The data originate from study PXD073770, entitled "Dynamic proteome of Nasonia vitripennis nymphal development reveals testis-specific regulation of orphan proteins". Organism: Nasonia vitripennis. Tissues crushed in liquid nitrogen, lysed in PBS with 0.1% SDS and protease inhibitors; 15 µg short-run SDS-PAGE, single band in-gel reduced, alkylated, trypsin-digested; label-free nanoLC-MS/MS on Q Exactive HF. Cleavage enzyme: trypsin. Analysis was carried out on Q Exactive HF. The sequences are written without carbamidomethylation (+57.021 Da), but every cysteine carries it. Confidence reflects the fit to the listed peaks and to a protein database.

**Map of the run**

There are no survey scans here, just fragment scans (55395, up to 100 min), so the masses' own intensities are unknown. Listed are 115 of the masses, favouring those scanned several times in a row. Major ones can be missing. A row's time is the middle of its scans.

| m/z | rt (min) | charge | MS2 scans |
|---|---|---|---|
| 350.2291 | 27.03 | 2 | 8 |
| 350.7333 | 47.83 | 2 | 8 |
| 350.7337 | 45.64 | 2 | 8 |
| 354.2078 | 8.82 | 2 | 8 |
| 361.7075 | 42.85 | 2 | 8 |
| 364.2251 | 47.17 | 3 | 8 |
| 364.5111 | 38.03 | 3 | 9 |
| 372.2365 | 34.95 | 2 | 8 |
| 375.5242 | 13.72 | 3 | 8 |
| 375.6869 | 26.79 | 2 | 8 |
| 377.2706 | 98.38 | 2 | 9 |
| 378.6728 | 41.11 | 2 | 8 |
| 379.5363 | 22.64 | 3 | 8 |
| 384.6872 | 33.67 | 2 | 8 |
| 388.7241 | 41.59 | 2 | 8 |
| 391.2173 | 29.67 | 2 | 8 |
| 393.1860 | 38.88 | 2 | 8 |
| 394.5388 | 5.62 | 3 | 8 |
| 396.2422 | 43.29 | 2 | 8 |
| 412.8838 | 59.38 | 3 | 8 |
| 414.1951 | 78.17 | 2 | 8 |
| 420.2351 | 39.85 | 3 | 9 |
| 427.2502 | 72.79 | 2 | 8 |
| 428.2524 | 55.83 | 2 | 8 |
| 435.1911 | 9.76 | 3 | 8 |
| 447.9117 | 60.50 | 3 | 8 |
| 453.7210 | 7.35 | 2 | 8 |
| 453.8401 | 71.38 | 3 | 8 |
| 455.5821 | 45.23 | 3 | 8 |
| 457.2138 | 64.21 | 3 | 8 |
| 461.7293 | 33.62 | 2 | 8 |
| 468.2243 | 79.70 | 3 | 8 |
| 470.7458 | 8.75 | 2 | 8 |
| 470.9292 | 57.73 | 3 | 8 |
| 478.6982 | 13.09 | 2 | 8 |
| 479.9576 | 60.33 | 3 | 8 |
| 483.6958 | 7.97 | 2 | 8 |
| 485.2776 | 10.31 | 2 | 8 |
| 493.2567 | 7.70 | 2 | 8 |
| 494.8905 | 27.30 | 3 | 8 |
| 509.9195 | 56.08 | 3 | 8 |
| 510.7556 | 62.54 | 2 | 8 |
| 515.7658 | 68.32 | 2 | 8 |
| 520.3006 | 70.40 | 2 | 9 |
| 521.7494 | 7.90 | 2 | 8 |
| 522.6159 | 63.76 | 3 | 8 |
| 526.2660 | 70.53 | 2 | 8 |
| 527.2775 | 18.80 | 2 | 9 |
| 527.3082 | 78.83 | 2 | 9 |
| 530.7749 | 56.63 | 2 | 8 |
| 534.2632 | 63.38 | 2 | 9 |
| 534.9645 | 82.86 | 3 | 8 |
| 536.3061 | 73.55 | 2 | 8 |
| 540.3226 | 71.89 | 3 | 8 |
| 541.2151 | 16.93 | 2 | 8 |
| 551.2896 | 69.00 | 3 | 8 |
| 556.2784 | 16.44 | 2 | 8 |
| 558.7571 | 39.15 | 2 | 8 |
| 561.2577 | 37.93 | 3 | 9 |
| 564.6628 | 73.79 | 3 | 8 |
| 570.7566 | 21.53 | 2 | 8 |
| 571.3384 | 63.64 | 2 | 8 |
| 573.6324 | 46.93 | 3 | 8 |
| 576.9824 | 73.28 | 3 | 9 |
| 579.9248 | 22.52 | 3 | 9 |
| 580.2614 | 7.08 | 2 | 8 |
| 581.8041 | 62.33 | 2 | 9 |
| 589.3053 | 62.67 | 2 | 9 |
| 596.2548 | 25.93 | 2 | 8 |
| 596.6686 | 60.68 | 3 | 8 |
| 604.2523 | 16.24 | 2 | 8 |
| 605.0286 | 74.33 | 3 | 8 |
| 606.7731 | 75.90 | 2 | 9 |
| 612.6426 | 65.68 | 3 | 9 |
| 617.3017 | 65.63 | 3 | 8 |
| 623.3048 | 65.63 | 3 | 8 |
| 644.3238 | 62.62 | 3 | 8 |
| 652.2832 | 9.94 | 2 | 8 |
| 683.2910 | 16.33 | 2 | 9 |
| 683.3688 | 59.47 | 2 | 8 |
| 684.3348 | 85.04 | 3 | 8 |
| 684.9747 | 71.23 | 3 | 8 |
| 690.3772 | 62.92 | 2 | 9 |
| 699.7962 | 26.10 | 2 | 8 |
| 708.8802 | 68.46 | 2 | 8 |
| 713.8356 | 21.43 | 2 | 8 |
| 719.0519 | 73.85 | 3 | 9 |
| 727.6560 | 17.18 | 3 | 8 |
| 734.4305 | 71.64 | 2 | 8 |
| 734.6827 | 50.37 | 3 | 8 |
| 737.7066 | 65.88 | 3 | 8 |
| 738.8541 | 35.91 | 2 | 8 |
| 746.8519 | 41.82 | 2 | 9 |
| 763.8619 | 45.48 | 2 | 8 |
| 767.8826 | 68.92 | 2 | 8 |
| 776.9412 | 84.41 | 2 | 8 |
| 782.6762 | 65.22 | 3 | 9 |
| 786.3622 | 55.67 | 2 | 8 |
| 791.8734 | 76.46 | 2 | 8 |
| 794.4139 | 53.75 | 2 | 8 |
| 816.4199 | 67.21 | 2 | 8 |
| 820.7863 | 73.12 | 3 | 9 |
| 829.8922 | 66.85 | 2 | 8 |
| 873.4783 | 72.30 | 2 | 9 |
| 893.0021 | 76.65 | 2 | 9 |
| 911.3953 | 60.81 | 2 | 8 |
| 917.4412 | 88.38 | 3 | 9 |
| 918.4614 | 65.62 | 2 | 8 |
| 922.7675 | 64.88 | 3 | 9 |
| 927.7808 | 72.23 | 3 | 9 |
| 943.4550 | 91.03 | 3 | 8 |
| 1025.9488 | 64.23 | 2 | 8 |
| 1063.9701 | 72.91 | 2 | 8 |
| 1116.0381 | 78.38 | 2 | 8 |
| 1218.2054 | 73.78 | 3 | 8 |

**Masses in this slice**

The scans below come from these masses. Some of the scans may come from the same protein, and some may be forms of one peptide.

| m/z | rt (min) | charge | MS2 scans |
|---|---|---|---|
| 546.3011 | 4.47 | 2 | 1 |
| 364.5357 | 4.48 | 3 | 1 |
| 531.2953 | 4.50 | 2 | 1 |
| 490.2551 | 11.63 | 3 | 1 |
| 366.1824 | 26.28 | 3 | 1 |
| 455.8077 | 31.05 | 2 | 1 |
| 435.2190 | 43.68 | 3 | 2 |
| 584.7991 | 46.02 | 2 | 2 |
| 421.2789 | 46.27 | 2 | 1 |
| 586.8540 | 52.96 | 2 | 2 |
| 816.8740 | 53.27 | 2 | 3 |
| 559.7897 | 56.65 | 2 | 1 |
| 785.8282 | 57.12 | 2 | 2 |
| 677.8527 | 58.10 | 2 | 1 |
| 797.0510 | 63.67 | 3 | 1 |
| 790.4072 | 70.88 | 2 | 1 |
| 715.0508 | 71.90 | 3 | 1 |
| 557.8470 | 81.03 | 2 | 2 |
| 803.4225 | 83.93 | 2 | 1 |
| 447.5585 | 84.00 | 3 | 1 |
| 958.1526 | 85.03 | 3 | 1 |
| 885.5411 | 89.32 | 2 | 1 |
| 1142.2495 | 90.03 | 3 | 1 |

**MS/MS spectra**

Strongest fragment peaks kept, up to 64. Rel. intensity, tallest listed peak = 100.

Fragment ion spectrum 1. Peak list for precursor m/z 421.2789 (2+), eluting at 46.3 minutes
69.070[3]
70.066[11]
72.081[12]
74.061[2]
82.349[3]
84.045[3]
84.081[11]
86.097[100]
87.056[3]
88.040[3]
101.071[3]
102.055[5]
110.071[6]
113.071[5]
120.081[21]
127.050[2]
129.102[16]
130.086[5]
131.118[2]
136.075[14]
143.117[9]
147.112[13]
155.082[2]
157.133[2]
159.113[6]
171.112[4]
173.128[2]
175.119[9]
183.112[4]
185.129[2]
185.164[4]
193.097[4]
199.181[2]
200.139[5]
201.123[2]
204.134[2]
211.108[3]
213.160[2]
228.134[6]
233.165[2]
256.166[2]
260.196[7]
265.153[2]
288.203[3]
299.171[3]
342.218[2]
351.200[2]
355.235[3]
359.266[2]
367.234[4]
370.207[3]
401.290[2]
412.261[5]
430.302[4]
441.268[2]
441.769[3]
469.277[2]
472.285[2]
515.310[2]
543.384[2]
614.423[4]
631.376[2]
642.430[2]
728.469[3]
Peaks accounted for: L/I immonium 86.097, y1-H2O+ 129.102, y1+ 147.112, V immonium 72.081, K-NH3 immonium 84.081, int. AV-CO 143.117, y2+ 260.196, b2+ 228.134, y1-NH3+ 130.086, a2+ 200.139, b4+ 412.261, y4+ 430.302, int. AV 171.112, int. VI-CO 185.164, y6+ 614.423, b3+ 299.171, int. AIAV 355.235, N immonium 87.056, int. NAIA 370.207, b2-NH3+ 211.108, y7+ 728.469, int. AIA 256.166, int. AI 185.129, int. AI-CO 157.133, int. VI 213.160, y3+ 359.266, y5+ 543.384
Sequences that fit:
1. INAIAVIK, probability 99%
Protein: Malectin domain-containing protein (A0A7M7PY66)

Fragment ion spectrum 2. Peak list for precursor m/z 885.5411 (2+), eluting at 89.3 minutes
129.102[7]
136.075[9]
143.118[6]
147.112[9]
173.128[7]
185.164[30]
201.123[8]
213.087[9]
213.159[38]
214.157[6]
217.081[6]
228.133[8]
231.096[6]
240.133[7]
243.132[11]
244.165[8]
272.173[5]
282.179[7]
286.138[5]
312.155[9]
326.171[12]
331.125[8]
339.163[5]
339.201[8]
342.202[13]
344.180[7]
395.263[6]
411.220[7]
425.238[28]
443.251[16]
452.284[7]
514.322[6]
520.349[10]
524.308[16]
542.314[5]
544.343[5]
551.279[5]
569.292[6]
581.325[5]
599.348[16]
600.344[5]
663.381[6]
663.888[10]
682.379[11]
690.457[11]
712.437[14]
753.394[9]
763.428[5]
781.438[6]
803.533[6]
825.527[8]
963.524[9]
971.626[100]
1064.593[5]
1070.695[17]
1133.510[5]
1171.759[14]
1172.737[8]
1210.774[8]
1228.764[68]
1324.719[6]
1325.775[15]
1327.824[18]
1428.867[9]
Peaks accounted for: y9+ 971.626, y12+ 1228.764, b2+ 213.159, a2+ 185.164, b4-H2O+ 425.238, y13+ 1327.824, y10+ 1070.695, b6+ 599.348, b5-H2O+ 524.308, b4+ 443.251, y11+ 1171.759, b3+ 342.202, int. LET-H2O 326.171, b7-H2O+ 682.379, int. LE 243.132, y6+ 690.457, y4+ 520.349, int. ET-H2O 213.087, y14+ 1428.867, y1+ 147.112, y12-H2O+ 1210.774, int. PALG 339.201, int. TV 201.123, y1-H2O+ 129.102, int. TV-CO 173.128, int. PALGL 452.284, int. PAL 282.179, int. LET 344.180, b8-H2O+ 781.438, int. ET 231.096, y7+ 803.533, a5+ 514.322, b5+ 542.314, b6-H2O+ 581.325
Sequences that fit:
1. VLETVGTVPALGLFLLK, probability 99%
Protein: Acyl-CoA dehydrogenase family member 9, mitochondrial (A0A7M7QD09)

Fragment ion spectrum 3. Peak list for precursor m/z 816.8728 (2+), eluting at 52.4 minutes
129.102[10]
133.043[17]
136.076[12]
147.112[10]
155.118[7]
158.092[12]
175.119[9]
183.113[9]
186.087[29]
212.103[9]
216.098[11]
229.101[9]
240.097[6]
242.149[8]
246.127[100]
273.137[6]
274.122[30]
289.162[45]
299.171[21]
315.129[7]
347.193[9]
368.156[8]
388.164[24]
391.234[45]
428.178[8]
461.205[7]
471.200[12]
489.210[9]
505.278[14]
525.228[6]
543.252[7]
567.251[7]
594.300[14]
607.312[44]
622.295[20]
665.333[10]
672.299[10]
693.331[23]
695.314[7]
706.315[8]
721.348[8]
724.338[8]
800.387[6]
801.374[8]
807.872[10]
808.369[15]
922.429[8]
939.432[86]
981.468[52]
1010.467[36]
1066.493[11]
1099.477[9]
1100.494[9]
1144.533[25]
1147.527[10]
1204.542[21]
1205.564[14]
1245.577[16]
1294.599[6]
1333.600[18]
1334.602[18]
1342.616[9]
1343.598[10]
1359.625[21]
Peaks accounted for: a2+ 246.127, y8+ 981.468, y5+ 607.312, b2+ 274.122, y9+ 1144.533, b3+ 388.164, y11+ 1359.625, a1+ 133.043, y10+ 1245.577, parent-NH3++ 808.369, Y immonium 136.076, b4-H2O+ 471.200, parent-H2O++ 807.872, y1-H2O+ 129.102, y1+ 147.112, int. PNPYAE 672.299, b4+ 489.210, y3+ 347.193, y11-NH3+ 1342.616, y7-NH3+ 801.374, int. TYY 428.178, y6+ 721.348, int. PNPYA 543.252, int. PYAE 461.205, y7-H2O+ 800.387
Sequences that fit:
1. CLNTYYPNPYAEK, probability 99%
Protein: Strictosidine synthase conserved region domain-containing protein (100118395, A0A7M7G615)

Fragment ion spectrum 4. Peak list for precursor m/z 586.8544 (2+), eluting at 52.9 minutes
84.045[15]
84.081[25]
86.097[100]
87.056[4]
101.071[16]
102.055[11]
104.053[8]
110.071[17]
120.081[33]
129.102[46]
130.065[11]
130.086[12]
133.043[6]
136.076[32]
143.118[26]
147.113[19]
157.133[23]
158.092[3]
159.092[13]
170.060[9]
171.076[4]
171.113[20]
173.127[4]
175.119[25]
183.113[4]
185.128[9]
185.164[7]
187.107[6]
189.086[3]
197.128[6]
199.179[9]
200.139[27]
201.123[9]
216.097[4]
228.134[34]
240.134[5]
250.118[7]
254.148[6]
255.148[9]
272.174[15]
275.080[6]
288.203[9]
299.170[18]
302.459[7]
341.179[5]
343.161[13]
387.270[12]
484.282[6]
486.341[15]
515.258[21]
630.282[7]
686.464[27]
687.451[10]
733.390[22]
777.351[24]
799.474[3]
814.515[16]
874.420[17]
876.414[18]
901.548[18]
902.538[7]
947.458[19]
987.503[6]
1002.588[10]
Peaks accounted for: L/I immonium 86.097, y6+ 686.464, a2+ 143.118, y1+ 175.119, b2+ 171.113, y8+ 901.548, y7+ 814.515, Q immonium 101.071, Q-NH3 immonium 84.045, y4+ 486.341, y3+ 387.270, y9+ 1002.588, y2+ 288.203, b3-H2O+ 254.148, b4-H2O+ 341.179, y1-NH3+ 158.092
Sequences that fit:
1. GLTSQTVVVLR, probability 99%
Protein: Strictosidine synthase conserved region domain-containing protein (100118395, A0A7M7G615)
Probably mixed in: NLAVFDGPEGR, charge 2, m/z 587.79; its peaks: b2+ 228.134, b3+ 299.170, y5+ 515.258, y6+ 630.282, y7+ 777.351, y9+ 947.458

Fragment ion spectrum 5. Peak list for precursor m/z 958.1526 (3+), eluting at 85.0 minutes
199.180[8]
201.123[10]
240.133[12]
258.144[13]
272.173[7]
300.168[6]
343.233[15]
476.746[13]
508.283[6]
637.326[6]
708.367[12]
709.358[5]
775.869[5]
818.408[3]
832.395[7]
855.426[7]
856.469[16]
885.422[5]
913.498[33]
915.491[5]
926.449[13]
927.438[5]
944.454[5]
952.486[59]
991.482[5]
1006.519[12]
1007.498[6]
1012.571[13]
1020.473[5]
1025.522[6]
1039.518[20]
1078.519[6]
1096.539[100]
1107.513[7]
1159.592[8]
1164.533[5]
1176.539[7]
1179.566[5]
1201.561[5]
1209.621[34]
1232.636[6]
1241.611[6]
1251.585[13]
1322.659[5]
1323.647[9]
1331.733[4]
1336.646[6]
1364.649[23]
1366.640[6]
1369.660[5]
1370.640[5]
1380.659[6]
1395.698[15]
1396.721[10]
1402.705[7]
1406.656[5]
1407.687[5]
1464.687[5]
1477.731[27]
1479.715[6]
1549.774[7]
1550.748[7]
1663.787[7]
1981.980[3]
Peaks accounted for: y10+ 1096.539, y8+ 952.486, y11+ 1209.621, b14+ 1477.731, b13+ 1364.649, y9+ 1039.518, y12+ 1395.698, y22++ 1251.585, y8++ 476.746, b3+ 258.144, y6+ 708.367, b3-H2O+ 240.133, b2+ 201.123, int. LW-CO 272.173, y7+ 855.426, b15+ 1663.787, b15++ 832.395, y10-H2O+ 1078.519, y4+ 508.283, y24++ 1336.646, y5+ 637.326, int. LW 300.168, b12+ 1201.561
Sequences that fit:
1. ISGISSAYIHDGYLWLGSPFAEYVAR, probability 99%
Protein: Strictosidine synthase conserved region domain-containing protein (100118395, A0A7M7G615)

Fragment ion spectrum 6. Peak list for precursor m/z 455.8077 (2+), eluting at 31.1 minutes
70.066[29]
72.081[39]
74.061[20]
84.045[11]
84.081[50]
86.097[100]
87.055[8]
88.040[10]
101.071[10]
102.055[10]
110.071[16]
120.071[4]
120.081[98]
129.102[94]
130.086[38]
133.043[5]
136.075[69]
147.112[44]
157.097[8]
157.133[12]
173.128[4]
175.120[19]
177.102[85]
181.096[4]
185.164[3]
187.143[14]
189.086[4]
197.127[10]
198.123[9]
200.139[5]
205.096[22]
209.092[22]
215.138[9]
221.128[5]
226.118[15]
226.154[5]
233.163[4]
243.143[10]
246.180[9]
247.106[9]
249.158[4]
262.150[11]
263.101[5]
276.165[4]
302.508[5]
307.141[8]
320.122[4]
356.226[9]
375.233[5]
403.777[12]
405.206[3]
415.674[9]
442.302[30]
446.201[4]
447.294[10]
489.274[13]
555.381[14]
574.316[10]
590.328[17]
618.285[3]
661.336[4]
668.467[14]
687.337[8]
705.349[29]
Peaks accounted for: L/I immonium 86.097, y1-H2O+ 129.102, K-NH3 immonium 84.081, y1+ 147.112, V immonium 72.081, y1-NH3+ 130.086, y4+ 442.302, P immonium 70.066, b2-NH3+ 226.118, y6+ 668.467, y5+ 555.381, parent-NH3++ 447.294, b2+ 243.143, y2+ 246.180, b3+ 356.226, a1+ 87.055, b4-H2O++ 226.154
Sequences that fit:
1. NKLIPVVK, probability 98%
Protein: Strictosidine synthase conserved region domain-containing protein (100118395, A0A7M7G615)

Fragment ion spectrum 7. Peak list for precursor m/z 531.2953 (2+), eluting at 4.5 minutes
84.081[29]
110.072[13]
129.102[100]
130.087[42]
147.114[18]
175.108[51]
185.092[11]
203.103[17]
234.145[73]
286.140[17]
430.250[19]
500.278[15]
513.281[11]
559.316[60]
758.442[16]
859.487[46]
Peaks accounted for: y1-H2O+ 129.102, y2+ 234.145, y5+ 559.316, a2+ 175.108, y8+ 859.487, y1-NH3+ 130.087, K-NH3 immonium 84.081, y8++ 430.250, y1+ 147.114, b3-H2O+ 286.140, b2+ 203.103, y7+ 758.442, b2-H2O+ 185.092
Sequences that fit:
1. TTTAKPVESK, probability 99%
Protein: Strictosidine synthase conserved region domain-containing protein (100118395, A0A7M7G615)

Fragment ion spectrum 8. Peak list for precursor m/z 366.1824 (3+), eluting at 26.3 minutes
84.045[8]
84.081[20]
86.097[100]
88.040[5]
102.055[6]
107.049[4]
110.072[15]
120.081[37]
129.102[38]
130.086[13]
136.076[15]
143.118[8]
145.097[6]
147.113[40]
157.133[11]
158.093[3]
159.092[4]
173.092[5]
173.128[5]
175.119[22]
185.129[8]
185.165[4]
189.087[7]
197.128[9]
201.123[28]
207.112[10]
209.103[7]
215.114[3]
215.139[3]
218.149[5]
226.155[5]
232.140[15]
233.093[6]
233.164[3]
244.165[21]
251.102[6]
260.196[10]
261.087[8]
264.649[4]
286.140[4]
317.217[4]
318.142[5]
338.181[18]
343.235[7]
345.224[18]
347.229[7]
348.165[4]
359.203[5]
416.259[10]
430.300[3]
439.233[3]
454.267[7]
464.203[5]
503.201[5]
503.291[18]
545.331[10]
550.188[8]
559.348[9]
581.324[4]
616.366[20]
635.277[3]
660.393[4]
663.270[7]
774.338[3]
Peaks accounted for: nothing assigned
Sequences that fit: not identified

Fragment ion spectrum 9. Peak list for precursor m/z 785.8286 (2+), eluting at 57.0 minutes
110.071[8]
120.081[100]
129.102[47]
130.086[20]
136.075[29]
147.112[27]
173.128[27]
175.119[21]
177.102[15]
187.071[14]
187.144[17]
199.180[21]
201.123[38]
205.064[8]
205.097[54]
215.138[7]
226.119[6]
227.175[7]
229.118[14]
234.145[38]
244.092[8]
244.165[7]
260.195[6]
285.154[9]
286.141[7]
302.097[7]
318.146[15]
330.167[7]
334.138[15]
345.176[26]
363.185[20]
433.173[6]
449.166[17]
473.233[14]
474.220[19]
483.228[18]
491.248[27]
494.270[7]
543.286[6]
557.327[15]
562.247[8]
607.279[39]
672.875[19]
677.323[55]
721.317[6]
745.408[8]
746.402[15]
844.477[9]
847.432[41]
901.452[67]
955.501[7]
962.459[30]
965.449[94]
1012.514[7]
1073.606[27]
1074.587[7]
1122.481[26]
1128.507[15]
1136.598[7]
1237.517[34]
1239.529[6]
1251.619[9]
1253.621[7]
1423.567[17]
Peaks accounted for: F immonium 120.081, y5+ 677.323, b2+ 205.097, y1-H2O+ 129.102, y7+ 847.432, y2+ 234.145, y10+ 1237.517, y8+ 962.459, y1+ 147.112, y4+ 491.248, y3-H2O+ 345.176, y9+ 1122.481, y1-NH3+ 130.086, y3+ 363.185, y4-NH3+ 474.220, b4+ 449.166, y12+ 1423.567, b3+ 334.138, a2+ 177.102, y4-H2O+ 473.233, int. GE 187.071, int. GED 302.097, int. DGL 286.141
Sequences that fit:
1. FGEDCDGLWQESK, probability 99%
Protein: Strictosidine synthase conserved region domain-containing protein (100118395, A0A7M7G615)

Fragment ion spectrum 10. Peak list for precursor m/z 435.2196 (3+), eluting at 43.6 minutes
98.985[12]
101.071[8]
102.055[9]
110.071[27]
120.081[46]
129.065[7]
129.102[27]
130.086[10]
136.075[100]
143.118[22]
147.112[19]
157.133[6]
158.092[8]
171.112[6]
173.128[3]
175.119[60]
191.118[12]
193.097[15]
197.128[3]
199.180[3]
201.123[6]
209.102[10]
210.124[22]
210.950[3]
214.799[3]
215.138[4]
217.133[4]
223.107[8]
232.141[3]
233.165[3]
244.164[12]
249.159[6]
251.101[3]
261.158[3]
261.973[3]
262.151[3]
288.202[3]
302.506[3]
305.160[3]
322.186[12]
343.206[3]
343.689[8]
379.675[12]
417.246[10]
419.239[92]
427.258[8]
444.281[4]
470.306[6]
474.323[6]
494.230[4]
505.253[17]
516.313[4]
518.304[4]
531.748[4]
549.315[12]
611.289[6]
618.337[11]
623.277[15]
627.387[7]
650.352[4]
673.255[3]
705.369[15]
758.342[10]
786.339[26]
Peaks accounted for: Y immonium 136.075, y3+ 419.239, y1+ 175.119, F immonium 120.081, H immonium 110.071, b7+ 786.339, a2+ 143.118, y3++ 210.124, b6+ 623.277, y2+ 322.186, int. AH 209.102, a7+ 758.342, E immonium 102.055, y1-NH3+ 158.092, b2+ 171.112, y4+ 518.304, y8++ 531.748, b5+ 494.230, y2-NH3+ 305.160, int. VP 197.128
Sequences that fit:
1. GIAHDEYVPFR, probability 99%
Protein: Malectin domain-containing protein (A0A7M7PY66)

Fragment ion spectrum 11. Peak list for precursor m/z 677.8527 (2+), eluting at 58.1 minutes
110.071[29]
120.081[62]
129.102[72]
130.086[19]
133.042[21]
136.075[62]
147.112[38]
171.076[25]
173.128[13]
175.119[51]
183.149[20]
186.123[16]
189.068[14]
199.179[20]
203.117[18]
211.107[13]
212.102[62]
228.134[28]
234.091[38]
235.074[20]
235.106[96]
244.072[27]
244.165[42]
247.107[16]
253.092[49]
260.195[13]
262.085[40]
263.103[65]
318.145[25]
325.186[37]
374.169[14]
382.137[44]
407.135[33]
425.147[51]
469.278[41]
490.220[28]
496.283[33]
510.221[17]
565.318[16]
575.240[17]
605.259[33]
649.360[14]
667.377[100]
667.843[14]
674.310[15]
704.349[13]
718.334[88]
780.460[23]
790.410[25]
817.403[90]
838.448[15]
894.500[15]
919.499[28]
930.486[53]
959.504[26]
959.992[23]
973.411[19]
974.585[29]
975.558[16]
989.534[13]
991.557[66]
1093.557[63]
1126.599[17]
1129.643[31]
Peaks accounted for: y6+ 667.377, a2+ 235.106, y1-H2O+ 129.102, y9+ 991.557, b2+ 263.103, F immonium 120.081, y2+ 244.165, y4+ 469.278, y1+ 147.112, y6-H2O++ 325.186, y9++ 496.283, y7+ 780.460, y1-NH3+ 130.086, b5+ 575.240, y8+ 894.500, y6-H2O+ 649.360
Sequences that fit:
1. DFTPNLPTPQPK, probability 99%
Protein: Acyl-CoA dehydrogenase family member 9, mitochondrial (A0A7M7QD09)
Probably mixed in: CTYLVLDEADR, charge 2, m/z 677.82; its peaks: y1+ 175.119, b2+ 262.085, b3+ 425.147, y6+ 718.334, y7+ 817.403, y8+ 930.486, y9+ 1093.557

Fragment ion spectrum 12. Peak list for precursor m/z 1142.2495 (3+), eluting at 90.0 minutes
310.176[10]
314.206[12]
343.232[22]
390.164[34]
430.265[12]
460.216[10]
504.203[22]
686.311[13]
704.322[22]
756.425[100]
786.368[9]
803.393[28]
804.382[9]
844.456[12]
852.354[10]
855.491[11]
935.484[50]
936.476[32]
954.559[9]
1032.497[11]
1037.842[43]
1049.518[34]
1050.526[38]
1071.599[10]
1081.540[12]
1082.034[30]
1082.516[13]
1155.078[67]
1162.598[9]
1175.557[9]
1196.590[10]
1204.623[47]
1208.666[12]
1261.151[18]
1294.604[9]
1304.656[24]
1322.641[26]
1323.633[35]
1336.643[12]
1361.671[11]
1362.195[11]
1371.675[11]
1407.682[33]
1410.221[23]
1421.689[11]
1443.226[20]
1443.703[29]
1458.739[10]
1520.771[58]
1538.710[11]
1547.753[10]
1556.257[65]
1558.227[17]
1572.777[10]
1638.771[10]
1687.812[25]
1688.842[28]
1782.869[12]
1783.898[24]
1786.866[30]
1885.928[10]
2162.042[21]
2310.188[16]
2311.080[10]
Peaks accounted for: y7-NH3+ 756.425, y20++ 1155.078, y27++ 1556.257, y21++ 1204.623, y27+++ 1037.842, int. PEY 390.164, y16+ 1786.866, y19++ iso1 1082.034, y15+ 1687.812, y23++ 1304.656, y3+ 343.232, int. PEYNSL 704.322, int. PEYN 504.203, y19+ 2162.042, y25++ 1443.226, y22++ 1261.151, y11+ 1208.666, y19++ 1081.540, b3+ 314.206, y4+ 430.265, y24++ 1361.671, y27-NH3++ 1547.753, y13+ 1458.739, y17+ 1885.928, y10+ 1071.599, y14+ 1572.777
Sequences that fit:
1. SLIPEYNSLVFFEVVDNSYHQVAEITSPVK, probability 99%
Protein: uS12 prolyl 3-hydroxylase (A0A7M7QDC0)

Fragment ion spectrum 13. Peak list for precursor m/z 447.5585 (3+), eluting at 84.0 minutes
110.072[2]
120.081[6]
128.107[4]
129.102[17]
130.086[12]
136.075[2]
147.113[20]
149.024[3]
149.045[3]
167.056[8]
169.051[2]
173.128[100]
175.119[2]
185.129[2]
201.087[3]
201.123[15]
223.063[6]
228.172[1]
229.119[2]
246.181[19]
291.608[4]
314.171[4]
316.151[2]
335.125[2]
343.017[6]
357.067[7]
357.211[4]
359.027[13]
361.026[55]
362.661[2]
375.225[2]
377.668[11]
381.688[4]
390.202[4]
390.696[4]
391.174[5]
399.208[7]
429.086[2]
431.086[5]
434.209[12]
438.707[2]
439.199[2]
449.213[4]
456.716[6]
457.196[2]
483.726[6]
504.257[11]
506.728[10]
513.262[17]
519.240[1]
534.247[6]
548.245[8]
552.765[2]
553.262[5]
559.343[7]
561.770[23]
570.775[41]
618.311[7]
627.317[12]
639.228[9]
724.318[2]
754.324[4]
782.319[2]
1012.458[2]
Peaks accounted for: nothing assigned
Sequences that fit: unidentified

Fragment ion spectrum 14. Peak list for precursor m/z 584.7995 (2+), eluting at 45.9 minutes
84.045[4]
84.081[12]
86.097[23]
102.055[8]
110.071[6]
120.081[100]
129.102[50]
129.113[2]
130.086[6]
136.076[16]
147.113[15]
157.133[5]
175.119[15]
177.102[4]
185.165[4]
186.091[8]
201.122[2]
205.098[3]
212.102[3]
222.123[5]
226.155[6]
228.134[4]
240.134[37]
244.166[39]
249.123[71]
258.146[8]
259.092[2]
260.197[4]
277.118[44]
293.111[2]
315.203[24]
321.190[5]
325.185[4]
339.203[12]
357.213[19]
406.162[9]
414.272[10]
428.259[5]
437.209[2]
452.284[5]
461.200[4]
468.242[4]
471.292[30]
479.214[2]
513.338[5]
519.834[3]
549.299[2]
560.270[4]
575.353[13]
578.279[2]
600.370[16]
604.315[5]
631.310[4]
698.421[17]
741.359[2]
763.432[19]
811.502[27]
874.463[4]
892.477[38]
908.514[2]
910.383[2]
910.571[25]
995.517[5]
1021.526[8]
Peaks accounted for: F immonium 120.081, a2+ 249.123, y1-H2O+ 129.102, b2+ 277.118, y2+ 244.166, y8+ 892.477, y3+ 315.203, y7+ 763.432, Y immonium 136.076, y6+ 600.370, y1+ 147.113, K-NH3 immonium 84.081, y4+ 414.272, b3+ 406.162, E immonium 102.055, y9+ 1021.526, y1-NH3+ 130.086, y2-H2O+ 226.155, y5+ 513.338, y8-H2O+ 874.463, E-H2O immonium 84.045, int. EYSV 479.214, int. EY 293.111, int. EE 259.092
Sequences that fit:
1. FEEYSVVAPK, probability 99%
Protein: Strictosidine synthase conserved region domain-containing protein (100118395, A0A7M7G615)
Probably mixed in: EKVLNLPNIK, charge 2, m/z 584.36; its peaks: b2+ 258.146, y2+ 260.197, b3+ 357.213, y4+ 471.292, y6+ 698.421, y7+ 811.502, b8+ 908.514, y8+ 910.571

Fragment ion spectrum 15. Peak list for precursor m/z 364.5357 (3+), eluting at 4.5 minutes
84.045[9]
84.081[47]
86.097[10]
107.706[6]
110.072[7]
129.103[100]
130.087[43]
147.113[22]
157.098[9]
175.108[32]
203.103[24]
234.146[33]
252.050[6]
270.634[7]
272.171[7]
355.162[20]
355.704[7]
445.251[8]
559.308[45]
Peaks accounted for: y1-H2O+ 129.103, K-NH3 immonium 84.081, y5+ 559.308, y1-NH3+ 130.087, y2+ 234.146, a2+ 175.108, b2+ 203.103, y1+ 147.113, E-H2O immonium 84.045, y8++ 445.251
Sequences that fit:
1. TTTTKPVESK, probability 90%
Protein: Strictosidine synthase conserved region domain-containing protein (100118395, A0A7M7G615)

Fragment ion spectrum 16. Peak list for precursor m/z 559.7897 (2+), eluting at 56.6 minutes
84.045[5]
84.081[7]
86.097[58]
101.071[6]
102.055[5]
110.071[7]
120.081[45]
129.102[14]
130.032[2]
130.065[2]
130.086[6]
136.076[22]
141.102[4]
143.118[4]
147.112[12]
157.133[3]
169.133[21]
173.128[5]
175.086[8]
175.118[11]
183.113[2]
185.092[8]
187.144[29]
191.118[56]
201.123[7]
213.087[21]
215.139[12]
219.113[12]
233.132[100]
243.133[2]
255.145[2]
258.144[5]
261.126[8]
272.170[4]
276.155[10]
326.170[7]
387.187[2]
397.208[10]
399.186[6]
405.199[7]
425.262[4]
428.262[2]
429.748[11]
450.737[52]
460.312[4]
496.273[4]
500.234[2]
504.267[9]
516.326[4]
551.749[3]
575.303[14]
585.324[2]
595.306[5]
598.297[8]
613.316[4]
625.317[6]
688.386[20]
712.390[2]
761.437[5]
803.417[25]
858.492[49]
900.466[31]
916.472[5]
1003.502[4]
Peaks accounted for: L/I immonium 86.097, a2+ 191.118, y8++ 450.737, F immonium 120.081, y8+ 900.466, y7+ 803.417, int. PD 213.087, y6+ 688.386, y1-H2O+ 129.102, y5+ 575.303, y1+ 147.112, b2+ 219.113, y2+ 276.155, int. PDLA 397.208, y4+ 504.267, int. PD-CO 185.092, int. PDL 326.170, y3+ 405.199, K-NH3 immonium 84.081, int. PDLAVE 625.317, y1-NH3+ 130.086, y2-H2O+ 258.144, E-H2O immonium 84.045, E immonium 102.055, int. PDLAV 496.273, y3-H2O+ 387.187
Sequences that fit:
1. AFPDLAVEEK, probability 99%
Protein: Strictosidine synthase conserved region domain-containing protein (100118395, A0A7M7G615)

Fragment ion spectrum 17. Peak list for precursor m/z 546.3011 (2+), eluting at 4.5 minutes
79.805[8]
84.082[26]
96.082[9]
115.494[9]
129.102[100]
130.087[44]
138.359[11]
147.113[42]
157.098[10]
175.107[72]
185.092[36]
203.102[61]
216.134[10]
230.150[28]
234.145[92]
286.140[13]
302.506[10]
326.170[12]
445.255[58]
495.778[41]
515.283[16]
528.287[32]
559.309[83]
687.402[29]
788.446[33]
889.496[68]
Same neutral mass as scan 15, in a different charge state and at about the same time. Shared peaks include scan 15's b2+, y1+, y2+, y5+ and y8++.
Peaks accounted for: y1-H2O+ 129.102, y2+ 234.145, y5+ 559.309, a2+ 175.107, y8+ 889.496, b2+ 203.102, y8++ 445.255, y1-NH3+ 130.087, y1+ 147.113, y9++ 495.778, b2-H2O+ 185.092, y7+ 788.446, y6+ 687.402, int. TK 230.150, K-NH3 immonium 84.082, b5-H2O+ 515.283, b3-H2O+ 286.140, int. PVE 326.170, y2-H2O+ 216.134
Sequences that fit:
1. TTTTKPVESK, probability 99%
Protein: Strictosidine synthase conserved region domain-containing protein (100118395, A0A7M7G615)

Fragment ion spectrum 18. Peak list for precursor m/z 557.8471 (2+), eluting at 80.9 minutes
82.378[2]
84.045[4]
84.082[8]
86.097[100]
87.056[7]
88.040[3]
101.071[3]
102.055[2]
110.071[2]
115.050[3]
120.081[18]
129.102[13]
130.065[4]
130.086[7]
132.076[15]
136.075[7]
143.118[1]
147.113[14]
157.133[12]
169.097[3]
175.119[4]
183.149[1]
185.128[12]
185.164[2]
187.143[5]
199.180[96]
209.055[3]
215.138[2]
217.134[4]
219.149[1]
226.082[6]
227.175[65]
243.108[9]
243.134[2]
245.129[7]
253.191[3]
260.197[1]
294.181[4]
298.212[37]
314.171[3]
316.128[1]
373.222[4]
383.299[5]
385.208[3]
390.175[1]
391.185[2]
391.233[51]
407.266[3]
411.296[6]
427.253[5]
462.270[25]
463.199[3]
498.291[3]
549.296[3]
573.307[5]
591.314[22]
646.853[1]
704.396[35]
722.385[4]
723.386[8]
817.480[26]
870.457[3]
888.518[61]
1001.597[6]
Peaks accounted for: L/I immonium 86.097, a2+ 199.180, b2+ 227.175, y8+ 888.518, y3+ 391.233, b3+ 298.212, y6+ 704.396, y7+ 817.480, y4+ 462.270, y5+ 591.314, F immonium 120.081, y1+ 147.113, y1-H2O+ 129.102, int. LA-CO 157.133, int. LA 185.128, K-NH3 immonium 84.082, y1-NH3+ 130.086, int. PF 245.129, y9+ 1001.597, b4+ 411.296, y5-H2O+ 573.307, a4+ 383.299, int. ALIE 427.253, y2+ 294.181, int. PF-CO 217.134, E-H2O immonium 84.045, y3-H2O+ 373.222, int. IEA 314.171, int. AP 169.097, int. IE 243.134, int. IE-CO 215.138, E immonium 102.055
Sequences that fit:
1. LLALIEAPFK, probability 99%
Protein: Strictosidine synthase conserved region domain-containing protein (100118395, A0A7M7G615)

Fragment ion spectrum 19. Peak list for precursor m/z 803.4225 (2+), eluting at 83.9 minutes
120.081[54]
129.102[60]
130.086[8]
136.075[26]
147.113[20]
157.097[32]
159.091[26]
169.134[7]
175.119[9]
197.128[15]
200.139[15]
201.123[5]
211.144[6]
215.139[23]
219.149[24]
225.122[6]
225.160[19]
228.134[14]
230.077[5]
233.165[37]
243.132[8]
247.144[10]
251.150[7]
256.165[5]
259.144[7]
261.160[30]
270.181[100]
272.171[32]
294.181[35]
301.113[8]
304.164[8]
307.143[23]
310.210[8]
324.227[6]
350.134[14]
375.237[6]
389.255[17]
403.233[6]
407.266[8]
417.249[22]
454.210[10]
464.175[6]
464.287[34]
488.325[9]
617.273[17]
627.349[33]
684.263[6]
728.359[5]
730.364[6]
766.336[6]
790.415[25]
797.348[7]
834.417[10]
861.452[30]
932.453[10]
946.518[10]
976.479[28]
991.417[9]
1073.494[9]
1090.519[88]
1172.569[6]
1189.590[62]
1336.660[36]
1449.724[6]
Peaks accounted for: b3+ 270.181, y9+ 1090.519, y10+ 1189.590, a2+ 129.102, F immonium 120.081, int. LF-CO 233.165, y11+ 1336.660, y2+ 294.181, y4+ 464.287, y5+ 627.349, b2+ 157.097, int. LF 261.160, y7+ 861.452, y8+ 976.479, Y immonium 136.075, y6+ 790.415, int. FV-CO 219.149, b4+ 417.249, y1+ 147.113, y3-H2O+ 389.255, int. DAY 350.134, int. FV 247.144, y9-NH3+ 1073.494, y1-NH3+ 130.086, y3+ 407.266, int. NDA 301.113, int. NDAY 464.175, y10-NH3+ 1172.569, b7-NH3+ 728.359, int. ND 230.077
Sequences that fit:
1. GVLFVNDAYYGIFK, probability 99%
Protein: Strictosidine synthase conserved region domain-containing protein (100118395, A0A7M7G615)

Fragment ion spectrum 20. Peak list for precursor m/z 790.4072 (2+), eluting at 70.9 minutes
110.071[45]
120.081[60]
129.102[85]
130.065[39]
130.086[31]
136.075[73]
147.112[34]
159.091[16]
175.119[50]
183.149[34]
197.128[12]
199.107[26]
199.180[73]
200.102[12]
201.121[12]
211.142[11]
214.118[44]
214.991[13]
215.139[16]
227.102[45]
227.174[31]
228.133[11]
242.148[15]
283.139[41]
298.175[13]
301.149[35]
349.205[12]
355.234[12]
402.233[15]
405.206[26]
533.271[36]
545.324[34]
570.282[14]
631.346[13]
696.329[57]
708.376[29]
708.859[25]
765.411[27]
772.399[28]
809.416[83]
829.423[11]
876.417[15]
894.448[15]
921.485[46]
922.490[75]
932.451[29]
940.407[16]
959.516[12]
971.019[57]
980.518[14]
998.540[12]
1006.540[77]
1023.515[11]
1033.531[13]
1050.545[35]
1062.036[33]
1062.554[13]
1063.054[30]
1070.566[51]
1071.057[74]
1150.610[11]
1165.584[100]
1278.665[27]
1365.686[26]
Peaks accounted for: y9+ 1165.584, y6+ 809.416, y7+ 922.490, Y immonium 136.075, y5+ 696.329, y1+ 175.119, b2+ 214.118, b3-H2O+ 283.139, y4+ 533.271, b3+ 301.149, y8+ 1050.545, y10+ 1278.665, y11+ 1365.686, y3+ 405.206, y8-NH3+ 1033.531, int. QIL 355.234
Sequences that fit:
1. VNSIDQILYQTER as its M+1 isotope, probability 99%
Protein: Malectin domain-containing protein (A0A7M7PY66)

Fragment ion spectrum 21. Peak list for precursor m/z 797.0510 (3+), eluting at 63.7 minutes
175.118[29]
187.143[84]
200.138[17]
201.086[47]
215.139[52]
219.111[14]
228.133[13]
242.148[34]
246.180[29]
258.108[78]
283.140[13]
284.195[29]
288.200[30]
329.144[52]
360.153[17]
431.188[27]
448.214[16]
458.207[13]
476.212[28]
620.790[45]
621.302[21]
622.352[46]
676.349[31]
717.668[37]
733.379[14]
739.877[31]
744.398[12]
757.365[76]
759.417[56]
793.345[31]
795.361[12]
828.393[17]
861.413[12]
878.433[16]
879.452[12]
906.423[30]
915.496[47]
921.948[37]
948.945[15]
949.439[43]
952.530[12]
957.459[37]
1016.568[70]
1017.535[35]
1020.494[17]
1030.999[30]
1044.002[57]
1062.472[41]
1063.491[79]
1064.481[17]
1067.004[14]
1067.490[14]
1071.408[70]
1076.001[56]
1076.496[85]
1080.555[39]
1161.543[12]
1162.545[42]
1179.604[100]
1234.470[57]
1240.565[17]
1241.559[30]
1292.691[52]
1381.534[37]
Peaks accounted for: y11+ 1179.604, b21-H2O++ 1063.491, b3+ 258.108, y7+ 759.417, b4+ 329.144, y12+ 1292.691, y9+ 915.496, y6+ 622.352, y17++ 921.948, y18++ 957.459, y14++ 739.877, y19++ 1030.999, y2+ 246.180, b5+ 476.212, y16++ 878.433, a5+ 448.214, y18-NH3++ 948.945, b5-H2O+ 458.207
Sequences that fit:
1. GAEAFASYNGELYTGVHGGYVVK, probability 99%
Protein: Strictosidine synthase conserved region domain-containing protein (100118395, A0A7M7G615)

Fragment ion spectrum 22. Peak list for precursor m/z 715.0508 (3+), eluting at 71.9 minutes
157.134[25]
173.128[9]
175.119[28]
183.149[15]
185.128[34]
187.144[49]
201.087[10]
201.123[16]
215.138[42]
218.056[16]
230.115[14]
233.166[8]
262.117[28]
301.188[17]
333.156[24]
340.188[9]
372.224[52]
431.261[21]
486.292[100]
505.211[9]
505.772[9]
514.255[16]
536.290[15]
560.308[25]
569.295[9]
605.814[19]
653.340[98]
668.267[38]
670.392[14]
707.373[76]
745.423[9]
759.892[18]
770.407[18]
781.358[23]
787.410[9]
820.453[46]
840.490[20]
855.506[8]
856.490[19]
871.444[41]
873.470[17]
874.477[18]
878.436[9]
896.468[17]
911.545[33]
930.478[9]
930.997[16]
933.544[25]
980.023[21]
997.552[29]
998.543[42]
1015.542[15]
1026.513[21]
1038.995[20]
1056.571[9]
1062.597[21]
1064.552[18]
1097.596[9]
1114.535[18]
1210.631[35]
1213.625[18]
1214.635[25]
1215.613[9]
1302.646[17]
Peaks accounted for: b12-H2O++ 653.340, y6+ 707.373, y7+ 820.453, b11+ 1210.631, b2+ 185.128, a2+ 157.134, y8+ 933.544, y5+ 560.308, y4+ 431.261, y17++ 980.023, y9+ 1062.597, b11++ 605.814, b10-NH3+ 1064.552, y15++ 873.470, y18++ 1015.542, y16++ 930.478, b9++ 505.772
Sequences that fit:
1. LAVNDRLNNAELLFEGQVK, probability 90%
Protein: Strictosidine synthase conserved region domain-containing protein (100118395, A0A7M7G615)

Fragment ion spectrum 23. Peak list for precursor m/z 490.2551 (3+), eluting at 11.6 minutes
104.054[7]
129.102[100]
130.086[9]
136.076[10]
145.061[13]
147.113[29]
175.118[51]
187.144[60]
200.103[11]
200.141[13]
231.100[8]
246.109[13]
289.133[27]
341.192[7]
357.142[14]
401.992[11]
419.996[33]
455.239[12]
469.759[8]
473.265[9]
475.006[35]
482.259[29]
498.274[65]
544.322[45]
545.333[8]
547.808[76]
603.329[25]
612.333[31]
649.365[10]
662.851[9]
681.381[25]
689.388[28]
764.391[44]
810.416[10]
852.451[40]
Peaks accounted for: y10++ 547.808, y9++ 498.274, y1+ 175.118, y5+ 544.322, y11++ 612.333, y6+ 681.381, y11-H2O++ 603.329, b4-H2O+ 357.142, b2+ 145.061, b3+ 246.109, y7+ 810.416, y12++ 662.851, y8++ 469.759, int. TE 231.100, y6++ 341.192
Sequences that fit:
1. SGTEVGKEHGALQR, probability 99%
Protein: Acyl-CoA dehydrogenase family member 9, mitochondrial (A0A7M7QD09)

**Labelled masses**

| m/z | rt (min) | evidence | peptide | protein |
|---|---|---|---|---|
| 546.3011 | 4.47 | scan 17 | TTTTKPVESK | Strictosidine synthase conserved region domain-containing protein (A0A7M7G615) |
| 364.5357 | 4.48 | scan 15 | TTTTKPVESK | Strictosidine synthase conserved region domain-containing protein (A0A7M7G615) |
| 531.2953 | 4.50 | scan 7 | TTTAKPVESK | Strictosidine synthase conserved region domain-containing protein (A0A7M7G615) |
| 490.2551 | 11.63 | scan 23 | SGTEVGKEHGALQR | Acyl-CoA dehydrogenase family member 9, mitochondrial (A0A7M7QD09) |
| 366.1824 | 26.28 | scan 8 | unknown | - |
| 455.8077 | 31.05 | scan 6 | NKLIPVVK | Strictosidine synthase conserved region domain-containing protein (A0A7M7G615) |
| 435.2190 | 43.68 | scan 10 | GIAHDEYVPFR | Malectin domain-containing protein (A0A7M7PY66) |
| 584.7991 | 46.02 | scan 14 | FEEYSVVAPK | Strictosidine synthase conserved region domain-containing protein (A0A7M7G615) |
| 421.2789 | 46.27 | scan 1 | INAIAVIK | Malectin domain-containing protein (A0A7M7PY66) |
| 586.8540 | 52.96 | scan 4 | GLTSQTVVVLR | Strictosidine synthase conserved region domain-containing protein (A0A7M7G615) |
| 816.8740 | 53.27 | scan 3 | CLNTYYPNPYAEK | Strictosidine synthase conserved region domain-containing protein (A0A7M7G615) |
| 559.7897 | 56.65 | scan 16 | AFPDLAVEEK | Strictosidine synthase conserved region domain-containing protein (A0A7M7G615) |
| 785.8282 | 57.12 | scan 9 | FGEDCDGLWQESK | Strictosidine synthase conserved region domain-containing protein (A0A7M7G615) |
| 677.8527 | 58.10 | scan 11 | DFTPNLPTPQPK | Acyl-CoA dehydrogenase family member 9, mitochondrial (A0A7M7QD09) |
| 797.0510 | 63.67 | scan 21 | GAEAFASYNGELYTGVHGGYVVK | Strictosidine synthase conserved region domain-containing protein (A0A7M7G615) |
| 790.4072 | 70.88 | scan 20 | VNSIDQILYQTER as its M+1 isotope | Malectin domain-containing protein (A0A7M7PY66) |
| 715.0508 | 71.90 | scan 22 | LAVNDRLNNAELLFEGQVK | Strictosidine synthase conserved region domain-containing protein (A0A7M7G615) |
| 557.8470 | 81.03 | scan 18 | LLALIEAPFK | Strictosidine synthase conserved region domain-containing protein (A0A7M7G615) |
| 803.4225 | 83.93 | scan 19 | GVLFVNDAYYGIFK | Strictosidine synthase conserved region domain-containing protein (A0A7M7G615) |
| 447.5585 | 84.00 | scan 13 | unknown | - |
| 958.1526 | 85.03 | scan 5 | ISGISSAYIHDGYLWLGSPFAEYVAR | Strictosidine synthase conserved region domain-containing protein (A0A7M7G615) |
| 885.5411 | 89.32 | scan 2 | VLETVGTVPALGLFLLK | Acyl-CoA dehydrogenase family member 9, mitochondrial (A0A7M7QD09) |
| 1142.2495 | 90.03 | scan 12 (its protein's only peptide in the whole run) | SLIPEYNSLVFFEVVDNSYHQVAEITSPVK | uS12 prolyl 3-hydroxylase (A0A7M7QDC0) (rests on one peptide) |

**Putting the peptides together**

- Scans 1, 10 and 20: 3 peptides of Malectin domain-containing protein (A0A7M7PY66). These scans cover residues 74-86, 146-156 and 190-197 of its 270 residues.
- Scans 2, 11 and 23: 3 peptides of Acyl-CoA dehydrogenase family member 9, mitochondrial (A0A7M7QD09). These scans cover residues 39-50, 145-161 and 531-544 of its 633 residues.
- Scans 3, 4, 5, 6, 7, 9, 14, 15, 16, 17, 18, 19, 21 and 22: 13 peptides of Strictosidine synthase conserved region domain-containing protein (100118395, A0A7M7G615). These scans cover residues 33-42, 48-89, 93-113, 126-139, 311-333, 346-356, 374-399, 405-414 and 498-517 of its 544 residues.